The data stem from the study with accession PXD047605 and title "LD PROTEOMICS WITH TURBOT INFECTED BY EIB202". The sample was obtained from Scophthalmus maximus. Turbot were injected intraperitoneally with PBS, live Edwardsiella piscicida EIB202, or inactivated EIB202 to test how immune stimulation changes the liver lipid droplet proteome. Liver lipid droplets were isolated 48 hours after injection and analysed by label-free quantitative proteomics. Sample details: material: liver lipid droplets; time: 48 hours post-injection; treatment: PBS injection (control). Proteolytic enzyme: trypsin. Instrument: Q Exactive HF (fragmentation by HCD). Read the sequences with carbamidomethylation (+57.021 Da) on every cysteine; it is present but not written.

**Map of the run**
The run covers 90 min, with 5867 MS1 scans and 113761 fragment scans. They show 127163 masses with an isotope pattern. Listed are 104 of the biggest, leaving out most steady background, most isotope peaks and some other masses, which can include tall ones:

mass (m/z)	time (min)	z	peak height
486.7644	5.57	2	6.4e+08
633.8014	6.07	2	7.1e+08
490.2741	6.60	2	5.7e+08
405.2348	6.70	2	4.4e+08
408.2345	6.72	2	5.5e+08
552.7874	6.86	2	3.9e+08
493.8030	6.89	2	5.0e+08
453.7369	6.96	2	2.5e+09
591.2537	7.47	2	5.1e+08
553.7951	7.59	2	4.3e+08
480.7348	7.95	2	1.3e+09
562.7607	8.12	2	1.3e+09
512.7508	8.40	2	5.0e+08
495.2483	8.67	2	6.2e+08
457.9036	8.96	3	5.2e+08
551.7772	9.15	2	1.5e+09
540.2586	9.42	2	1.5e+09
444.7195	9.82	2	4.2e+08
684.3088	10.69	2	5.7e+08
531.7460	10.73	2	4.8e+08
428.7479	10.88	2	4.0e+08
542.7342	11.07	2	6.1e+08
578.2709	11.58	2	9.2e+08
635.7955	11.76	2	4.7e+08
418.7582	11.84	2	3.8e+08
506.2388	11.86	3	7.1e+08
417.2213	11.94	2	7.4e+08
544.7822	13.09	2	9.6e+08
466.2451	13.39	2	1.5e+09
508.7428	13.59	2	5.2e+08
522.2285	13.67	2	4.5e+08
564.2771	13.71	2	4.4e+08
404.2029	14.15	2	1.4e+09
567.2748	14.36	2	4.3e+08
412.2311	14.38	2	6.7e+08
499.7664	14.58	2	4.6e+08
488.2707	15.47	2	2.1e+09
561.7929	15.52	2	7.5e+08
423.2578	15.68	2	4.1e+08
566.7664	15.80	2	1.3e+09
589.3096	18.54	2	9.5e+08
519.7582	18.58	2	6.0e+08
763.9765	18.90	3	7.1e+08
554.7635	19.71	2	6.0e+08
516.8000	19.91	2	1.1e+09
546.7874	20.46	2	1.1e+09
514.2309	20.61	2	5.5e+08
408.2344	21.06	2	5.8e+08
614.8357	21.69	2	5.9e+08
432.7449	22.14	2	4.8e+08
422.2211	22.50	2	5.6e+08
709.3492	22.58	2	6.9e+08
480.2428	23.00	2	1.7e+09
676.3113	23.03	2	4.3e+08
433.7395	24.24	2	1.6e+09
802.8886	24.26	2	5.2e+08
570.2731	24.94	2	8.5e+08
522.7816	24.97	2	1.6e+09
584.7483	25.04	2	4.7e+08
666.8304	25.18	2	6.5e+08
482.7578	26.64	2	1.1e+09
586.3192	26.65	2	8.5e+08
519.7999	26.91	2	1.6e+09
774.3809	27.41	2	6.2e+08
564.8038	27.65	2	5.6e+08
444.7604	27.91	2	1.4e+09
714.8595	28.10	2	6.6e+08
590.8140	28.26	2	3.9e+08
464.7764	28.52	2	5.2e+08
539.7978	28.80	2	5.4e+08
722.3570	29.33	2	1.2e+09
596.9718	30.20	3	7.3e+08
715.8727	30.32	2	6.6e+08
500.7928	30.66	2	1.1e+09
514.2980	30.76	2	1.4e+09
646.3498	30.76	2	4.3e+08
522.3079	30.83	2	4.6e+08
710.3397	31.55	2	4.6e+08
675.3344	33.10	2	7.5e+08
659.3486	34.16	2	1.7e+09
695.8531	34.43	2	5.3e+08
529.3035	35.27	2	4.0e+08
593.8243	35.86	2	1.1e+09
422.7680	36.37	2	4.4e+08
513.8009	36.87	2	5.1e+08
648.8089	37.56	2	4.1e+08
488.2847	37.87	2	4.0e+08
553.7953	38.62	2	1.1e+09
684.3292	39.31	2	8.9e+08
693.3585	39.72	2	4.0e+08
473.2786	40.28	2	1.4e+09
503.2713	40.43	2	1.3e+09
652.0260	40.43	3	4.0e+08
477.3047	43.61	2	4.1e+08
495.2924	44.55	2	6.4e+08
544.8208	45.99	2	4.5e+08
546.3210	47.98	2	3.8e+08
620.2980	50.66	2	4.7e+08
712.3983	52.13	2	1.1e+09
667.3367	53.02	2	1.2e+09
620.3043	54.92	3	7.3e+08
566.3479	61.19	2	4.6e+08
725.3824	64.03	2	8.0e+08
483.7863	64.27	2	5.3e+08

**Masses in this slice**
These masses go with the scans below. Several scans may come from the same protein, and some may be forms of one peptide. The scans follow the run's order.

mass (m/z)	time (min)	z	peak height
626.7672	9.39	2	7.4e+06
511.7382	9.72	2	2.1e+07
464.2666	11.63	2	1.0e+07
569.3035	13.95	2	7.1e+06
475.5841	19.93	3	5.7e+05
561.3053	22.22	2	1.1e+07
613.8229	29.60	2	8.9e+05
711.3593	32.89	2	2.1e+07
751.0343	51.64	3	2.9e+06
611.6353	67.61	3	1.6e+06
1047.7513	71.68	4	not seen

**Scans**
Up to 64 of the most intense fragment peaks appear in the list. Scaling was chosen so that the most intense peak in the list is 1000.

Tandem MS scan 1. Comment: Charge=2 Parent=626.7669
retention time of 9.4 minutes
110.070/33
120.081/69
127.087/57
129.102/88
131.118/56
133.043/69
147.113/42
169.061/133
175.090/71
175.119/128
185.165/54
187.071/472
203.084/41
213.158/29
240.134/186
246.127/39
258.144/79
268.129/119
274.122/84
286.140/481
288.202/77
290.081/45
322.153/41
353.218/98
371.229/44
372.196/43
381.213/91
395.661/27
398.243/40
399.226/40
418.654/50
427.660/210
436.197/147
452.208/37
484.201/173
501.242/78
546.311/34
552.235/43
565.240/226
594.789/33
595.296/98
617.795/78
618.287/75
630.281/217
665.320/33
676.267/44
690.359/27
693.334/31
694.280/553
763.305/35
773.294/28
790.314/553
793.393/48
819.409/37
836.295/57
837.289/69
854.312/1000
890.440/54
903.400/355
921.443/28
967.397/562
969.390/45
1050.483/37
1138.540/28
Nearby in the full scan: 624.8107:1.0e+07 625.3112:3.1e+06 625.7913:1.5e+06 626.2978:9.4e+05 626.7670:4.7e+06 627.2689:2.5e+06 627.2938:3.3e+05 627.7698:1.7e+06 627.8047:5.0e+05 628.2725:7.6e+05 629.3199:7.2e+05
Explained peaks: y1 +R at 175.119, y2 +M[Oxidation] at 322.153, y3 +N at 436.197, y4 +E at 565.240, y5 +E at 694.280, y6 +C at 854.312, y6++ at 427.660, y7 +L at 967.397, y7++ at 484.201, b2 +EG at 187.071, b3 +V at 286.140, b4 +L at 399.226, y3-CH4SO at 372.196, y4-CH4SO at 501.242, y5-CH4SO at 630.281, y5-H2O at 676.267, y6-CH4SO at 790.314, y6-H2O at 836.295, y6-NH3 at 837.289, y6-CH4SO++ at 395.661, y6-H2O++ at 418.654, y7-CH4SO at 903.400, b2-H2O at 169.061, b3-H2O at 268.129, b4-H2O at 381.213, a3 at 258.144, a4 at 371.229, internal-VL-CO at 185.165, internal-VL at 213.158, internal-LC-CO at 246.127, internal-LC at 274.122, internal-CE at 290.081, imm(C(cam)) at 133.043
ID: EGVLCEENM[Oxidation]R (confidence 99%)
Protein: Tr-type G domain-containing protein (F2P81_005812, A0A6A4TET7)

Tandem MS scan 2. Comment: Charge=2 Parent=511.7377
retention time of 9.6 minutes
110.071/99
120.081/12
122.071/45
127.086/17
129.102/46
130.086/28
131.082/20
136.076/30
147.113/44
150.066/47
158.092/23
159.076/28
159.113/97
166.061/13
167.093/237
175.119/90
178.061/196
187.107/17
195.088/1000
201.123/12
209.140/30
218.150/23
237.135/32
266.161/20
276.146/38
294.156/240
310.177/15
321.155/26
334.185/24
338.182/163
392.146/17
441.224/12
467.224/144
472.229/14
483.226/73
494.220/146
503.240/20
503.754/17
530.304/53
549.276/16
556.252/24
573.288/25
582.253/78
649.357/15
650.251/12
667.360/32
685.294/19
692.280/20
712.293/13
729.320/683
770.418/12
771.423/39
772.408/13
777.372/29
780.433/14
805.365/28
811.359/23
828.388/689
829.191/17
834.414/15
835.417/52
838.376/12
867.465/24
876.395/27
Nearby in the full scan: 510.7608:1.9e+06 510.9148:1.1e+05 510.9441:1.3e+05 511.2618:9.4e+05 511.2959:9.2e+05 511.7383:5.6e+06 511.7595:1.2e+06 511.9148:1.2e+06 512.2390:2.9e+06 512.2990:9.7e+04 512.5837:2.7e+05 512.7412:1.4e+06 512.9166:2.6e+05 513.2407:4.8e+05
Explained peaks: y1 +R at 175.119, y2 +Y at 338.182, y3 +E at 467.224, y4 +D at 582.253, y5 +F at 729.320, y6 +V at 828.388, y7++ +H at 483.226, b2 +GH at 195.088, b3 +V at 294.156, b4 +F at 441.224, b5 +D at 556.252, b6 +E at 685.294, y1-NH3 at 158.092, y2-NH3 at 321.155, y5-NH3 at 712.293, y6-NH3 at 811.359, b3-H2O at 276.146, a2 at 167.093, a3 at 266.161, internal-HV-CO at 209.140, internal-HV at 237.135, internal-FDE at 392.146, imm(H) at 110.071, imm(F) at 120.081, imm(Y) at 136.076
ID: GHVFDEYR (confidence 99%)
Protein: Tr-type G domain-containing protein (F2P81_005812, A0A6A4TET7)

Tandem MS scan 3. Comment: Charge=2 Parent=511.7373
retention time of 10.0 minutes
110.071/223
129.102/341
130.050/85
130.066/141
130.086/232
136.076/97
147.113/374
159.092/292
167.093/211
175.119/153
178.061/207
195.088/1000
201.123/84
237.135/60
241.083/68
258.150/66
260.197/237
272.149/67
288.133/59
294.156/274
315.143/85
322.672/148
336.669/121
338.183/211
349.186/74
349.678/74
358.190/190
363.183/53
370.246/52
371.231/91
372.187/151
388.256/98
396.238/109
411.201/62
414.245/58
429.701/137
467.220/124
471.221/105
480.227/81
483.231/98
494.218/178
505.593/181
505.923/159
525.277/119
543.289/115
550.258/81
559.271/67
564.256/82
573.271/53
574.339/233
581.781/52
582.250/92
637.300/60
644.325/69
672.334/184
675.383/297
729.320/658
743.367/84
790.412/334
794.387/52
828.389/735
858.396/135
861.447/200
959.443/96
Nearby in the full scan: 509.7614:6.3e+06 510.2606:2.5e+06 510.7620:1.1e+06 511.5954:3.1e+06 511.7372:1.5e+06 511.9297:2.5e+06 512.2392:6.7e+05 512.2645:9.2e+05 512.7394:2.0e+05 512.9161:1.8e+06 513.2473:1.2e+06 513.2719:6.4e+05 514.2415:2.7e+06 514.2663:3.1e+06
Same precursor as scan 2 and at about the same time. Shared peaks include that scan's b3, y1, y2, y3, y4, y5, y6 and y7++.
Explained peaks: y1 +R at 175.119, y2 +Y at 338.183, y3 +E at 467.220, y4 +D at 582.250, y5 +F at 729.320, y6 +V at 828.389, y7++ +H at 483.231, b2 +GH at 195.088, b3 +V at 294.156, a2 at 167.093, imm(H) at 110.071, imm(Y) at 136.076
ID: GHVFDEYR (confidence 99%)
Protein: Tr-type G domain-containing protein (F2P81_005812, A0A6A4TET7)
Apparently also in the isolation window: RKEEEADTWQLK, charge 3, m/z 511.59; its peaks: y1 at 147.113, y2 at 260.197, y3 at 388.256, b3 at 414.245, b4 at 543.289, y4 at 574.339, b5 at 672.334, y5 at 675.383, b6 at 743.367, y6 at 790.412, b7 at 858.396, y7 at 861.447, b8 at 959.443

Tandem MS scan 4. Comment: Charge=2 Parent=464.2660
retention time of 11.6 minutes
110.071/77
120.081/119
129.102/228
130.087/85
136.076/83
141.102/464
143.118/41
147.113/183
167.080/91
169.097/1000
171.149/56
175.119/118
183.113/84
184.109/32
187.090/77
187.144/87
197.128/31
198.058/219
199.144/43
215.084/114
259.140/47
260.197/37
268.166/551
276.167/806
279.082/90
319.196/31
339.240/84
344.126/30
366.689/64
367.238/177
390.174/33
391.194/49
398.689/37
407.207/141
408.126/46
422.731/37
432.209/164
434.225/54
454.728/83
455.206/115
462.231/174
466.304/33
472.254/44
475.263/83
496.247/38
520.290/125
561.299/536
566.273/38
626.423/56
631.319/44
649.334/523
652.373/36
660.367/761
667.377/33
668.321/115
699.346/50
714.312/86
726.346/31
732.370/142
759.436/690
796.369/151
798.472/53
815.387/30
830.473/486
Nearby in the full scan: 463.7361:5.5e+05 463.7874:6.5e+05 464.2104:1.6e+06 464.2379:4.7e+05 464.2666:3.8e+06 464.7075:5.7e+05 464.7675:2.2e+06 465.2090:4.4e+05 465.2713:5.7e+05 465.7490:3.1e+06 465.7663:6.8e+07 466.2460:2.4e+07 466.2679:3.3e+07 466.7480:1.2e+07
Explained peaks: y1 +R at 175.119, y2 +T at 276.167, y3 +D at 391.194, y4 +A at 462.231, y5 +V at 561.299, y6 +V at 660.367, y7 +V at 759.436, y8 +A at 830.473, b2 +PA at 169.097, b3 +V at 268.166, b4 +V at 367.238, b5 +V at 466.304, b7 +AD at 652.373, y2-NH3 at 259.140, a2 at 141.102, a4 at 339.240, internal-VV-CO at 171.149, internal-VV at 199.144
ID: PAVVVADTR (confidence 99%)
Protein: Tr-type G domain-containing protein (F2P81_005812, A0A6A4TET7)

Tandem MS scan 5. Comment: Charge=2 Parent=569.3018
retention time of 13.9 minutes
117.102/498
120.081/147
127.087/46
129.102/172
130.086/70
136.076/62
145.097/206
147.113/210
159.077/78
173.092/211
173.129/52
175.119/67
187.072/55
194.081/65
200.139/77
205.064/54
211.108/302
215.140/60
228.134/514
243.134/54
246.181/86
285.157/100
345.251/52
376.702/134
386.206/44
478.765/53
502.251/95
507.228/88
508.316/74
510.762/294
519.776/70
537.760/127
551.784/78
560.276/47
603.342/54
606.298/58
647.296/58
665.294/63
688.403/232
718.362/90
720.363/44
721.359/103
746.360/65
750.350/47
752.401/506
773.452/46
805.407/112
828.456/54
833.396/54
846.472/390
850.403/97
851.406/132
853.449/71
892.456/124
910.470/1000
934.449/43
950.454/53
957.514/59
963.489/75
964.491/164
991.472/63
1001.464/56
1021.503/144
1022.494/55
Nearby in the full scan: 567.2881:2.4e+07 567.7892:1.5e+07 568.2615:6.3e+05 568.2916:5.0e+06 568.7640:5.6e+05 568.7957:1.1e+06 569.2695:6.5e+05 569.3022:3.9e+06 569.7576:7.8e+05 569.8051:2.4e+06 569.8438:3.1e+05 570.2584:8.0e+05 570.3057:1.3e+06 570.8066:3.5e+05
Explained peaks: y1 +K at 147.113, y2 +V at 246.181, y3 +V at 345.251, y4 +Y at 508.316, y6 +PM[Oxidation] at 752.401, y6++ at 376.702, y7 +T at 853.449, y8 +G at 910.470, y9++ +Q at 519.776, b2 +VQ at 228.134, b3 +G at 285.157, b4 +T at 386.206, y1-H2O at 129.102, y1-NH3 at 130.086, y6-CH4SO at 688.403, y8-CH4SO at 846.472, y8-H2O at 892.456, y9-NH3 at 1021.503, y9-H2O++ at 510.762, b2-NH3 at 211.108, a2 at 200.139, internal-GT at 159.077, internal-PM[Oxidation]YV at 507.228, internal-PM[Oxidation]YVV at 606.298, imm(Y) at 136.076
ID: VQGTPM[Oxidation]YVVK (confidence 99%)
Protein: Tr-type G domain-containing protein (F2P81_005812, A0A6A4TET7)

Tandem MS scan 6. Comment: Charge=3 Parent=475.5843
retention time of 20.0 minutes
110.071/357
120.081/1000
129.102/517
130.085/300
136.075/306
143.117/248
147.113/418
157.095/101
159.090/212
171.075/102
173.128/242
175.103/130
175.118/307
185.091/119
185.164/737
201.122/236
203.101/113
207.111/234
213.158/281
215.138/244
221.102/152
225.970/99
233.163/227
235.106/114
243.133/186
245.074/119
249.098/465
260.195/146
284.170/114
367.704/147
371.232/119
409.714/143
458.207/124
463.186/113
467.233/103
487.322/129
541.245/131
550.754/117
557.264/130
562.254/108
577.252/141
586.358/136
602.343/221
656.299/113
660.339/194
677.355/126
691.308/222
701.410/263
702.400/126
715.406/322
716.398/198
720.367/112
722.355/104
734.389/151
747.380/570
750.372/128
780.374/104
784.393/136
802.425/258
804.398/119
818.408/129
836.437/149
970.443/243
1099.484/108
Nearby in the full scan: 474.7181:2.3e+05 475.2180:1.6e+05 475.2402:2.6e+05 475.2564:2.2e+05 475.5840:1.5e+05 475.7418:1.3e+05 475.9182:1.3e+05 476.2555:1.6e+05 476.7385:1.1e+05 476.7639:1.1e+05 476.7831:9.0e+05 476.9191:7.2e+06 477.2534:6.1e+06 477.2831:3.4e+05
Explained peaks: y1 +K at 147.113, y2 +H at 284.170, y5 +DSA at 557.264, y7 +NL at 784.393, y9 +GE at 970.443, y10 +E at 1099.484, b2 +LV at 213.158, y1-H2O at 129.102, y1-NH3 at 130.085, y10-H2O++ at 541.245, a2 at 185.164, imm(H) at 110.071
ID: LVIEGENLDSAHK (confidence 99%)
Protein: Macrophage-stimulating protein receptor (LOC118309549, A0A8D3B309)

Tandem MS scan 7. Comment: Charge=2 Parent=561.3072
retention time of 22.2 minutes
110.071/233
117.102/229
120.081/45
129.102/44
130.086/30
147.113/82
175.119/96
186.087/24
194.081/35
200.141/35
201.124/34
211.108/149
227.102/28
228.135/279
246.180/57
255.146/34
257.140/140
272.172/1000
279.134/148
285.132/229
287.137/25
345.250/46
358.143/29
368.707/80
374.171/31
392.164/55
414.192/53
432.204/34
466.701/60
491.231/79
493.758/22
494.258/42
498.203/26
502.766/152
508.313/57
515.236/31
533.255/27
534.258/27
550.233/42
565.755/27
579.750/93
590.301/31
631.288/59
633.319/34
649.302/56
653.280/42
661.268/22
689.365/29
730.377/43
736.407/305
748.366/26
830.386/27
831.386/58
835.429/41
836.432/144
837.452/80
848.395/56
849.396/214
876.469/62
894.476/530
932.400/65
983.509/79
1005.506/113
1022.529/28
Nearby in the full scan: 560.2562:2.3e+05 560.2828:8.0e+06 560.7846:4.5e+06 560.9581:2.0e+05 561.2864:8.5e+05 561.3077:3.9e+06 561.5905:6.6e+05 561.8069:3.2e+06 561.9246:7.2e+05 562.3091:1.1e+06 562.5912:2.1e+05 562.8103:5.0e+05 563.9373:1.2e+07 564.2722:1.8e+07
Compared with scan 5, this peptide measures about 15.99 Da lighter. Recurring here: that scan's b2, y1, y2, y3 and y4. Moved by the same mass, divided by the ion's charge: scan 5's y6 to 736.407, y6++ to 368.707, y7 to 837.452, y8 to 894.476.
Explained peaks: y1 +K at 147.113, y2 +V at 246.180, y3 +V at 345.250, y4 +Y at 508.313, y6 +PM at 736.407, y6++ at 368.707, y7 +T at 837.452, y8 +G at 894.476, y9 +Q at 1022.529, b2 +VQ at 228.135, y1-H2O at 129.102, y1-NH3 at 130.086, y8-H2O at 876.469, y9-NH3 at 1005.506, y9-H2O++ at 502.766, b2-NH3 at 211.108, a2 at 200.141, internal-QGT at 287.137, internal-PMY at 392.164, internal-PMYV at 491.231, internal-PMYVV at 590.301
ID: VQGTPMYVVK (confidence 99%)
Protein: Tr-type G domain-containing protein (F2P81_005812, A0A6A4TET7)

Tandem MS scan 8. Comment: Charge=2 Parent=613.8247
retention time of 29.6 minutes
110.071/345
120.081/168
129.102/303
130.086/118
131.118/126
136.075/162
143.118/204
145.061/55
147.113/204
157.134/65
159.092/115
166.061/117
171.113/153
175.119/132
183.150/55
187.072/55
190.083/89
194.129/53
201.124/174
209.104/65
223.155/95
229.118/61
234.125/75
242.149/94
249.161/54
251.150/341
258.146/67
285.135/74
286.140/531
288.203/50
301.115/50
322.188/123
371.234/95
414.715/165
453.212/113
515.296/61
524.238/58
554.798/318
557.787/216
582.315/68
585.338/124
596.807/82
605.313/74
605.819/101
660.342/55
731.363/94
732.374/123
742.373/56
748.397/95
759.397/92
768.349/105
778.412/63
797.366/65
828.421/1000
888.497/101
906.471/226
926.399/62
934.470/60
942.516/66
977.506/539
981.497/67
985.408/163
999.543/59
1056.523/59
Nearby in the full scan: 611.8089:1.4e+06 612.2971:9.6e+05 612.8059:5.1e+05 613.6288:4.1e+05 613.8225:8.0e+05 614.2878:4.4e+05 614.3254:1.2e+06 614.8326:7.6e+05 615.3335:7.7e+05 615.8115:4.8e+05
Explained peaks: y1 +R at 175.119, y5 at 515.296, y7 +SE at 731.363, y8 +P at 828.421, y8++ at 414.715, y10 +DI at 1056.523, b2 +GL at 171.113, b3 +D at 286.140, a2 at 143.118, a3 at 258.146, precursor-NH3++ at 605.313, precursor-NH3++ 13C at 605.819
ID: GLDIPSEGSPVR (confidence 99%)
Protein: Macrophage-stimulating protein receptor (LOC118309549, A0A8D3B309)

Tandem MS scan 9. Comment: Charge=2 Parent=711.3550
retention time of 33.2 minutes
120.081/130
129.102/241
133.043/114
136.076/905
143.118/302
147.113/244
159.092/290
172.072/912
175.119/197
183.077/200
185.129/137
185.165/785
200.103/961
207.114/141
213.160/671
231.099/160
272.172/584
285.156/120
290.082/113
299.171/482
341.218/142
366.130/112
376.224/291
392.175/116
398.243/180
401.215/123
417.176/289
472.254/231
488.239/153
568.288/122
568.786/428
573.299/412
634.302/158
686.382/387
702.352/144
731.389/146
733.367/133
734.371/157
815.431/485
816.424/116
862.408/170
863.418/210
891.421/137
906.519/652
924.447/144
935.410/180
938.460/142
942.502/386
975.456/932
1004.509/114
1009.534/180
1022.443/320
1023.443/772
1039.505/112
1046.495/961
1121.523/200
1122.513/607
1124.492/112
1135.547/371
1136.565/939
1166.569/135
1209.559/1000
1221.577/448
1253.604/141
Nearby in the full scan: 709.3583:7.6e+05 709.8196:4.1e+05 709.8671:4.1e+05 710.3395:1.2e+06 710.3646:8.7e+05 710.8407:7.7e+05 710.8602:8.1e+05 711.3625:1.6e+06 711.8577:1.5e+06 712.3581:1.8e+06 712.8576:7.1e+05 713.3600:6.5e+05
Explained peaks: y1 +R at 175.119, y2 +P at 272.172, y3 +E at 401.215, y4 +A at 472.254, y5 +T at 573.299, y6 +L at 686.382, y7 +E at 815.431, y8 +C at 975.456, y8++ at 488.239, y9 +A at 1046.495, y10 +Y at 1209.559, b2 +VL at 213.160, b3 +Y at 376.224, a2 at 185.165, precursor-H2O++ at 702.352, imm(C(cam)) at 133.043, imm(Y) at 136.076
ID: VLYACELTAEPR (confidence 99%)
Protein: Tr-type G domain-containing protein (F2P81_005812, A0A6A4TET7)
Apparently also in the isolation window: AQVVCEVLECGR, charge 2, m/z 710.34; its peaks: b2 at 200.103, b3 at 299.171, b4 at 398.243, y5 at 634.302, y6 at 733.367, y7 at 862.408, y8 at 1022.443

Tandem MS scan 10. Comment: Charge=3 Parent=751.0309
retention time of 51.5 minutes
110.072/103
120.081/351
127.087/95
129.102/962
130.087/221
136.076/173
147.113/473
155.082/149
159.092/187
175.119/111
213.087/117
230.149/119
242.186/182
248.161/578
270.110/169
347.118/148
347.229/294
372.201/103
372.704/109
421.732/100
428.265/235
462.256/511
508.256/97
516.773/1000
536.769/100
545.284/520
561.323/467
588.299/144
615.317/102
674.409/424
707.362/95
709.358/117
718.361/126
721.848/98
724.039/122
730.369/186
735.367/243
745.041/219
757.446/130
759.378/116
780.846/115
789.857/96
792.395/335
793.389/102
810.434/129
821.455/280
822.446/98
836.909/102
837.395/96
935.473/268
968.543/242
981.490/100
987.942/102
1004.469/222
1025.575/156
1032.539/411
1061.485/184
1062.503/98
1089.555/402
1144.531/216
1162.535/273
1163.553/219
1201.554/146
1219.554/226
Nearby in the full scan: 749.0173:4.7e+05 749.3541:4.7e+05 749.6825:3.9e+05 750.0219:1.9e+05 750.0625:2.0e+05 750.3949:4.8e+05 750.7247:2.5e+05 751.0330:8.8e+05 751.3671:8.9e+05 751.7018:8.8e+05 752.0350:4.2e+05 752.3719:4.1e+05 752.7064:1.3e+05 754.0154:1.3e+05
Explained peaks: y1 +K at 147.113, y2 +T at 248.161, y3 +V at 347.229, y4 +D at 462.256, y5 +V at 561.323, y6 +L at 674.409, y9 +PNM[Oxidation] at 1032.539, y9++ at 516.773, y10 +G at 1089.555, y10++ at 545.284, b2 +KI at 242.186, b3 +W at 428.265, b4 +C at 588.299, b5 +F at 735.367, b8 +GPD at 1004.469, b9 +G at 1061.485, b10 +T at 1162.535, b11 +G at 1219.554, y1-H2O at 129.102, y1-NH3 at 130.087, y2-H2O at 230.149, y7-CH4SO at 757.446, y9-CH4SO at 968.543, y9-NH3++ at 508.256, y10-NH3++ at 536.769, y12-H2O++ at 615.317, y14-NH3++ at 721.848, b10-H2O at 1144.531, b11-H2O at 1201.554, internal-GP-CO at 127.087, internal-GP at 155.082, internal-PD at 213.087, internal-GPD at 270.110, internal-WC at 347.118, imm(F) at 120.081, imm(W) at 159.092
ID: KIWCFGPDGTGPNM[Oxidation]LVDVTK (confidence 90%)
Protein: Tr-type G domain-containing protein (F2P81_005812, A0A6A4TET7)

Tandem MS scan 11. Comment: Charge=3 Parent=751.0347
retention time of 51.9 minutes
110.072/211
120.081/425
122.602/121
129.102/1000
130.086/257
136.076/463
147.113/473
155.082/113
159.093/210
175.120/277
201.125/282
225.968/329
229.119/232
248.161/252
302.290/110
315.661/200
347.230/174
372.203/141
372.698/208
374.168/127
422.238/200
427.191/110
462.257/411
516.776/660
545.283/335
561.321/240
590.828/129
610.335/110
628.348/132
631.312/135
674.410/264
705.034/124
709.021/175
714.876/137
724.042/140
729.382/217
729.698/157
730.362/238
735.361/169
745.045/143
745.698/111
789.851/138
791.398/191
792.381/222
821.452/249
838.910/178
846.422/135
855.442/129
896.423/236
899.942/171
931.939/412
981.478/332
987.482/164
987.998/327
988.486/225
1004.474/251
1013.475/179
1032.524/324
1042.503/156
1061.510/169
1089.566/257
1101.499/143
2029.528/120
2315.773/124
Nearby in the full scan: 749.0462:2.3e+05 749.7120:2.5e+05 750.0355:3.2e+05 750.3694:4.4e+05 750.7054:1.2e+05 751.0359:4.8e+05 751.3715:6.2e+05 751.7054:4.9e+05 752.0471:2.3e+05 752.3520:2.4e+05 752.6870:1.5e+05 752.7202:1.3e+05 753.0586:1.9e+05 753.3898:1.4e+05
The same precursor as scan 10 and at about the same time. Shared peaks include that scan's y3, y4, y5, y6, y9, y9++, y10 and y10++.
Explained peaks: y1 +K at 147.113, y2 +T at 248.161, y3 +V at 347.230, y4 +D at 462.257, y5 +V at 561.321, y6 +L at 674.410, y7 +M[Oxidation] at 821.452, y9 +PN at 1032.524, y9++ at 516.776, y10 +G at 1089.566, y10++ at 545.283, y14++ at 730.362, b5 at 735.361, b6 +G at 792.381, b8 +PD at 1004.474, y1-H2O at 129.102, y1-NH3 at 130.086, precursor-H2O+++ at 745.045, imm(F) at 120.081, imm(W) at 159.093
ID: KIWCFGPDGTGPNM[Oxidation]LVDVTK (confidence 99%)
Protein: Tr-type G domain-containing protein (F2P81_005812, A0A6A4TET7)

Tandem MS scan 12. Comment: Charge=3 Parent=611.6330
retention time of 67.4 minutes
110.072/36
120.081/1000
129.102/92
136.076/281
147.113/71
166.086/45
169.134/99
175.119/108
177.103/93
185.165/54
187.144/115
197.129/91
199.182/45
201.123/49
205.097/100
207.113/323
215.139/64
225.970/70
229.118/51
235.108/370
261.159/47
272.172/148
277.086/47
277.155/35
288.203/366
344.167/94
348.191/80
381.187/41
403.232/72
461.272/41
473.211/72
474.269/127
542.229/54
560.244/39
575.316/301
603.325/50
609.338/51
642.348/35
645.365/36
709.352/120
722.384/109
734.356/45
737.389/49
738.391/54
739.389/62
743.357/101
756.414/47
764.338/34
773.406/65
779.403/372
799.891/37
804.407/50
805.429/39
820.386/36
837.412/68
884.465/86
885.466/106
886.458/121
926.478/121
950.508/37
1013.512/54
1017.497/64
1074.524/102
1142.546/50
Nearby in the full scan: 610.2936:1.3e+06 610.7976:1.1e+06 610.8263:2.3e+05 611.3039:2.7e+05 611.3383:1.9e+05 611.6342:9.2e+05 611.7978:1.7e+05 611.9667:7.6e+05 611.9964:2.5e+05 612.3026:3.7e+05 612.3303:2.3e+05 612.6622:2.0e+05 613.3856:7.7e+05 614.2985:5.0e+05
Explained peaks: y1 +R at 175.119, y2 +L at 288.203, y3 +D at 403.232, y4 +A at 474.269, y5 +T at 575.316, y6 +F at 722.384, y7 +G at 779.403, y8 +F at 926.478, y9 +S at 1013.512, y10 +E at 1142.546, y13++ +PVM[Oxidation] at 743.357, y14++ +L at 799.891, b2 +AY at 235.108, b3 +L at 348.191, b7 at 820.386, y13-H2O++ at 734.356, a2 at 207.113, internal-PV-CO at 169.134, internal-FG-CO at 177.103, internal-PV at 197.129, internal-DL-CO at 201.123, internal-FG at 205.097, internal-DL at 229.118, internal-M[Oxidation]E at 277.086, internal-YL at 277.155, internal-PVM[Oxidation] at 344.167, imm(F) at 120.081, imm(Y) at 136.076
ID: AYLPVM[Oxidation]ESFGFTADLR (confidence 99%)
Protein: Tr-type G domain-containing protein (F2P81_005812, A0A6A4TET7)

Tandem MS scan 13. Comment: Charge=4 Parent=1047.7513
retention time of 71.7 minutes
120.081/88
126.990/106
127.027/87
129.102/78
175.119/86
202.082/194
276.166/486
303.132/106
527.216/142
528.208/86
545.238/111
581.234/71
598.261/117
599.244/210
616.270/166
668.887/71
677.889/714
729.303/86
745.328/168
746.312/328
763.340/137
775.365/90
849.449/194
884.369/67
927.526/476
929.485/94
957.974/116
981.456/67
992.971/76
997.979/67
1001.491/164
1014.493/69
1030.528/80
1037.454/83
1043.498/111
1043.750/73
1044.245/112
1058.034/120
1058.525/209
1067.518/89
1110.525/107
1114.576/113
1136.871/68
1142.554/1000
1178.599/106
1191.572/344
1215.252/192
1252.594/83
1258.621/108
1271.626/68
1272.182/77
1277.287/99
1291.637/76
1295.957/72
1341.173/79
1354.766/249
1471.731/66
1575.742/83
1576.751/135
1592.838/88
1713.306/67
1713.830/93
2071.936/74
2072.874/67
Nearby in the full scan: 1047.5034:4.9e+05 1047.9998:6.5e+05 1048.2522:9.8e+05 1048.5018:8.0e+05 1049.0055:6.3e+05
Explained peaks: y1 +R at 175.119, y2 +T at 276.166, y9 at 927.526, y13 at 1354.766, y13++ at 677.889, y16++ +PMD at 849.449, y18++ +GC at 957.974, y19++ +S at 1001.491, y20++ +L at 1058.034, y21++ +I at 1114.576, y22++ +Q at 1178.599, y28+++ at 1067.518, y30+++ +PQ at 1142.554, y31+++ +F at 1191.572, y32+++ +A at 1215.252, y35+++ +GGQ at 1295.957, b2 +SN at 202.082, b3 +T at 303.132, b7 at 616.270, b8 +F at 763.340, y13-H2O++ at 668.887, y19-NH3++ at 992.971, b6-H2O at 527.216, b6-NH3 at 528.208, b7-H2O at 598.261, b7-NH3 at 599.244, b8-H2O at 745.328, b8-NH3 at 746.312, precursor-NH3++++ at 1043.498, imm(F) at 120.081, precursor-NH3++++ 13C at 1043.750
ID: SNTGGQAFPQCVFDHWQILSGCPMDPTTKPAVVVADTR (confidence 90%)
Protein: Tr-type G domain-containing protein (F2P81_005812, A0A6A4TET7)

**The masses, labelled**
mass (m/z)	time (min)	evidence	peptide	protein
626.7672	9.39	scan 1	EGVLCEENM[Oxidation]R	Tr-type G domain-containing protein (A0A6A4TET7)
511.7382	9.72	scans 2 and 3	GHVFDEYR	Tr-type G domain-containing protein (A0A6A4TET7)
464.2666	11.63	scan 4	PAVVVADTR	Tr-type G domain-containing protein (A0A6A4TET7)
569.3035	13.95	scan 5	VQGTPM[Oxidation]YVVK	Tr-type G domain-containing protein (A0A6A4TET7)
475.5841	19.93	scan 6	LVIEGENLDSAHK	Macrophage-stimulating protein receptor (A0A8D3B309)
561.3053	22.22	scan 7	VQGTPMYVVK	Tr-type G domain-containing protein (A0A6A4TET7)
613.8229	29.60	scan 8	GLDIPSEGSPVR	Macrophage-stimulating protein receptor (A0A8D3B309)
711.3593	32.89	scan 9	VLYACELTAEPR	Tr-type G domain-containing protein (A0A6A4TET7)
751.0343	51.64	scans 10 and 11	KIWCFGPDGTGPNM[Oxidation]LVDVTK	Tr-type G domain-containing protein (A0A6A4TET7)
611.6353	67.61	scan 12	AYLPVM[Oxidation]ESFGFTADLR	Tr-type G domain-containing protein (A0A6A4TET7)
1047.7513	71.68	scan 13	SNTGGQAFPQCVFDHWQILSGCPMDPTTKPAVVVADTR	Tr-type G domain-containing protein (A0A6A4TET7)

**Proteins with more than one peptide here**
- Scans 1, 2, 3, 4, 5, 7, 9, 10, 11, 12 and 13: 8 peptides of Tr-type G domain-containing protein (F2P81_005812, A0A6A4TET7). These scans cover residues 1132-1151, 1173-1182, 1212-1223 and 1252-1323 of its 1342 residues.
- Scans 6 and 8: 2 peptides of Macrophage-stimulating protein receptor (LOC118309549, A0A8D3B309). These scans cover residues 765-777 and 909-920 of its 1374 residues.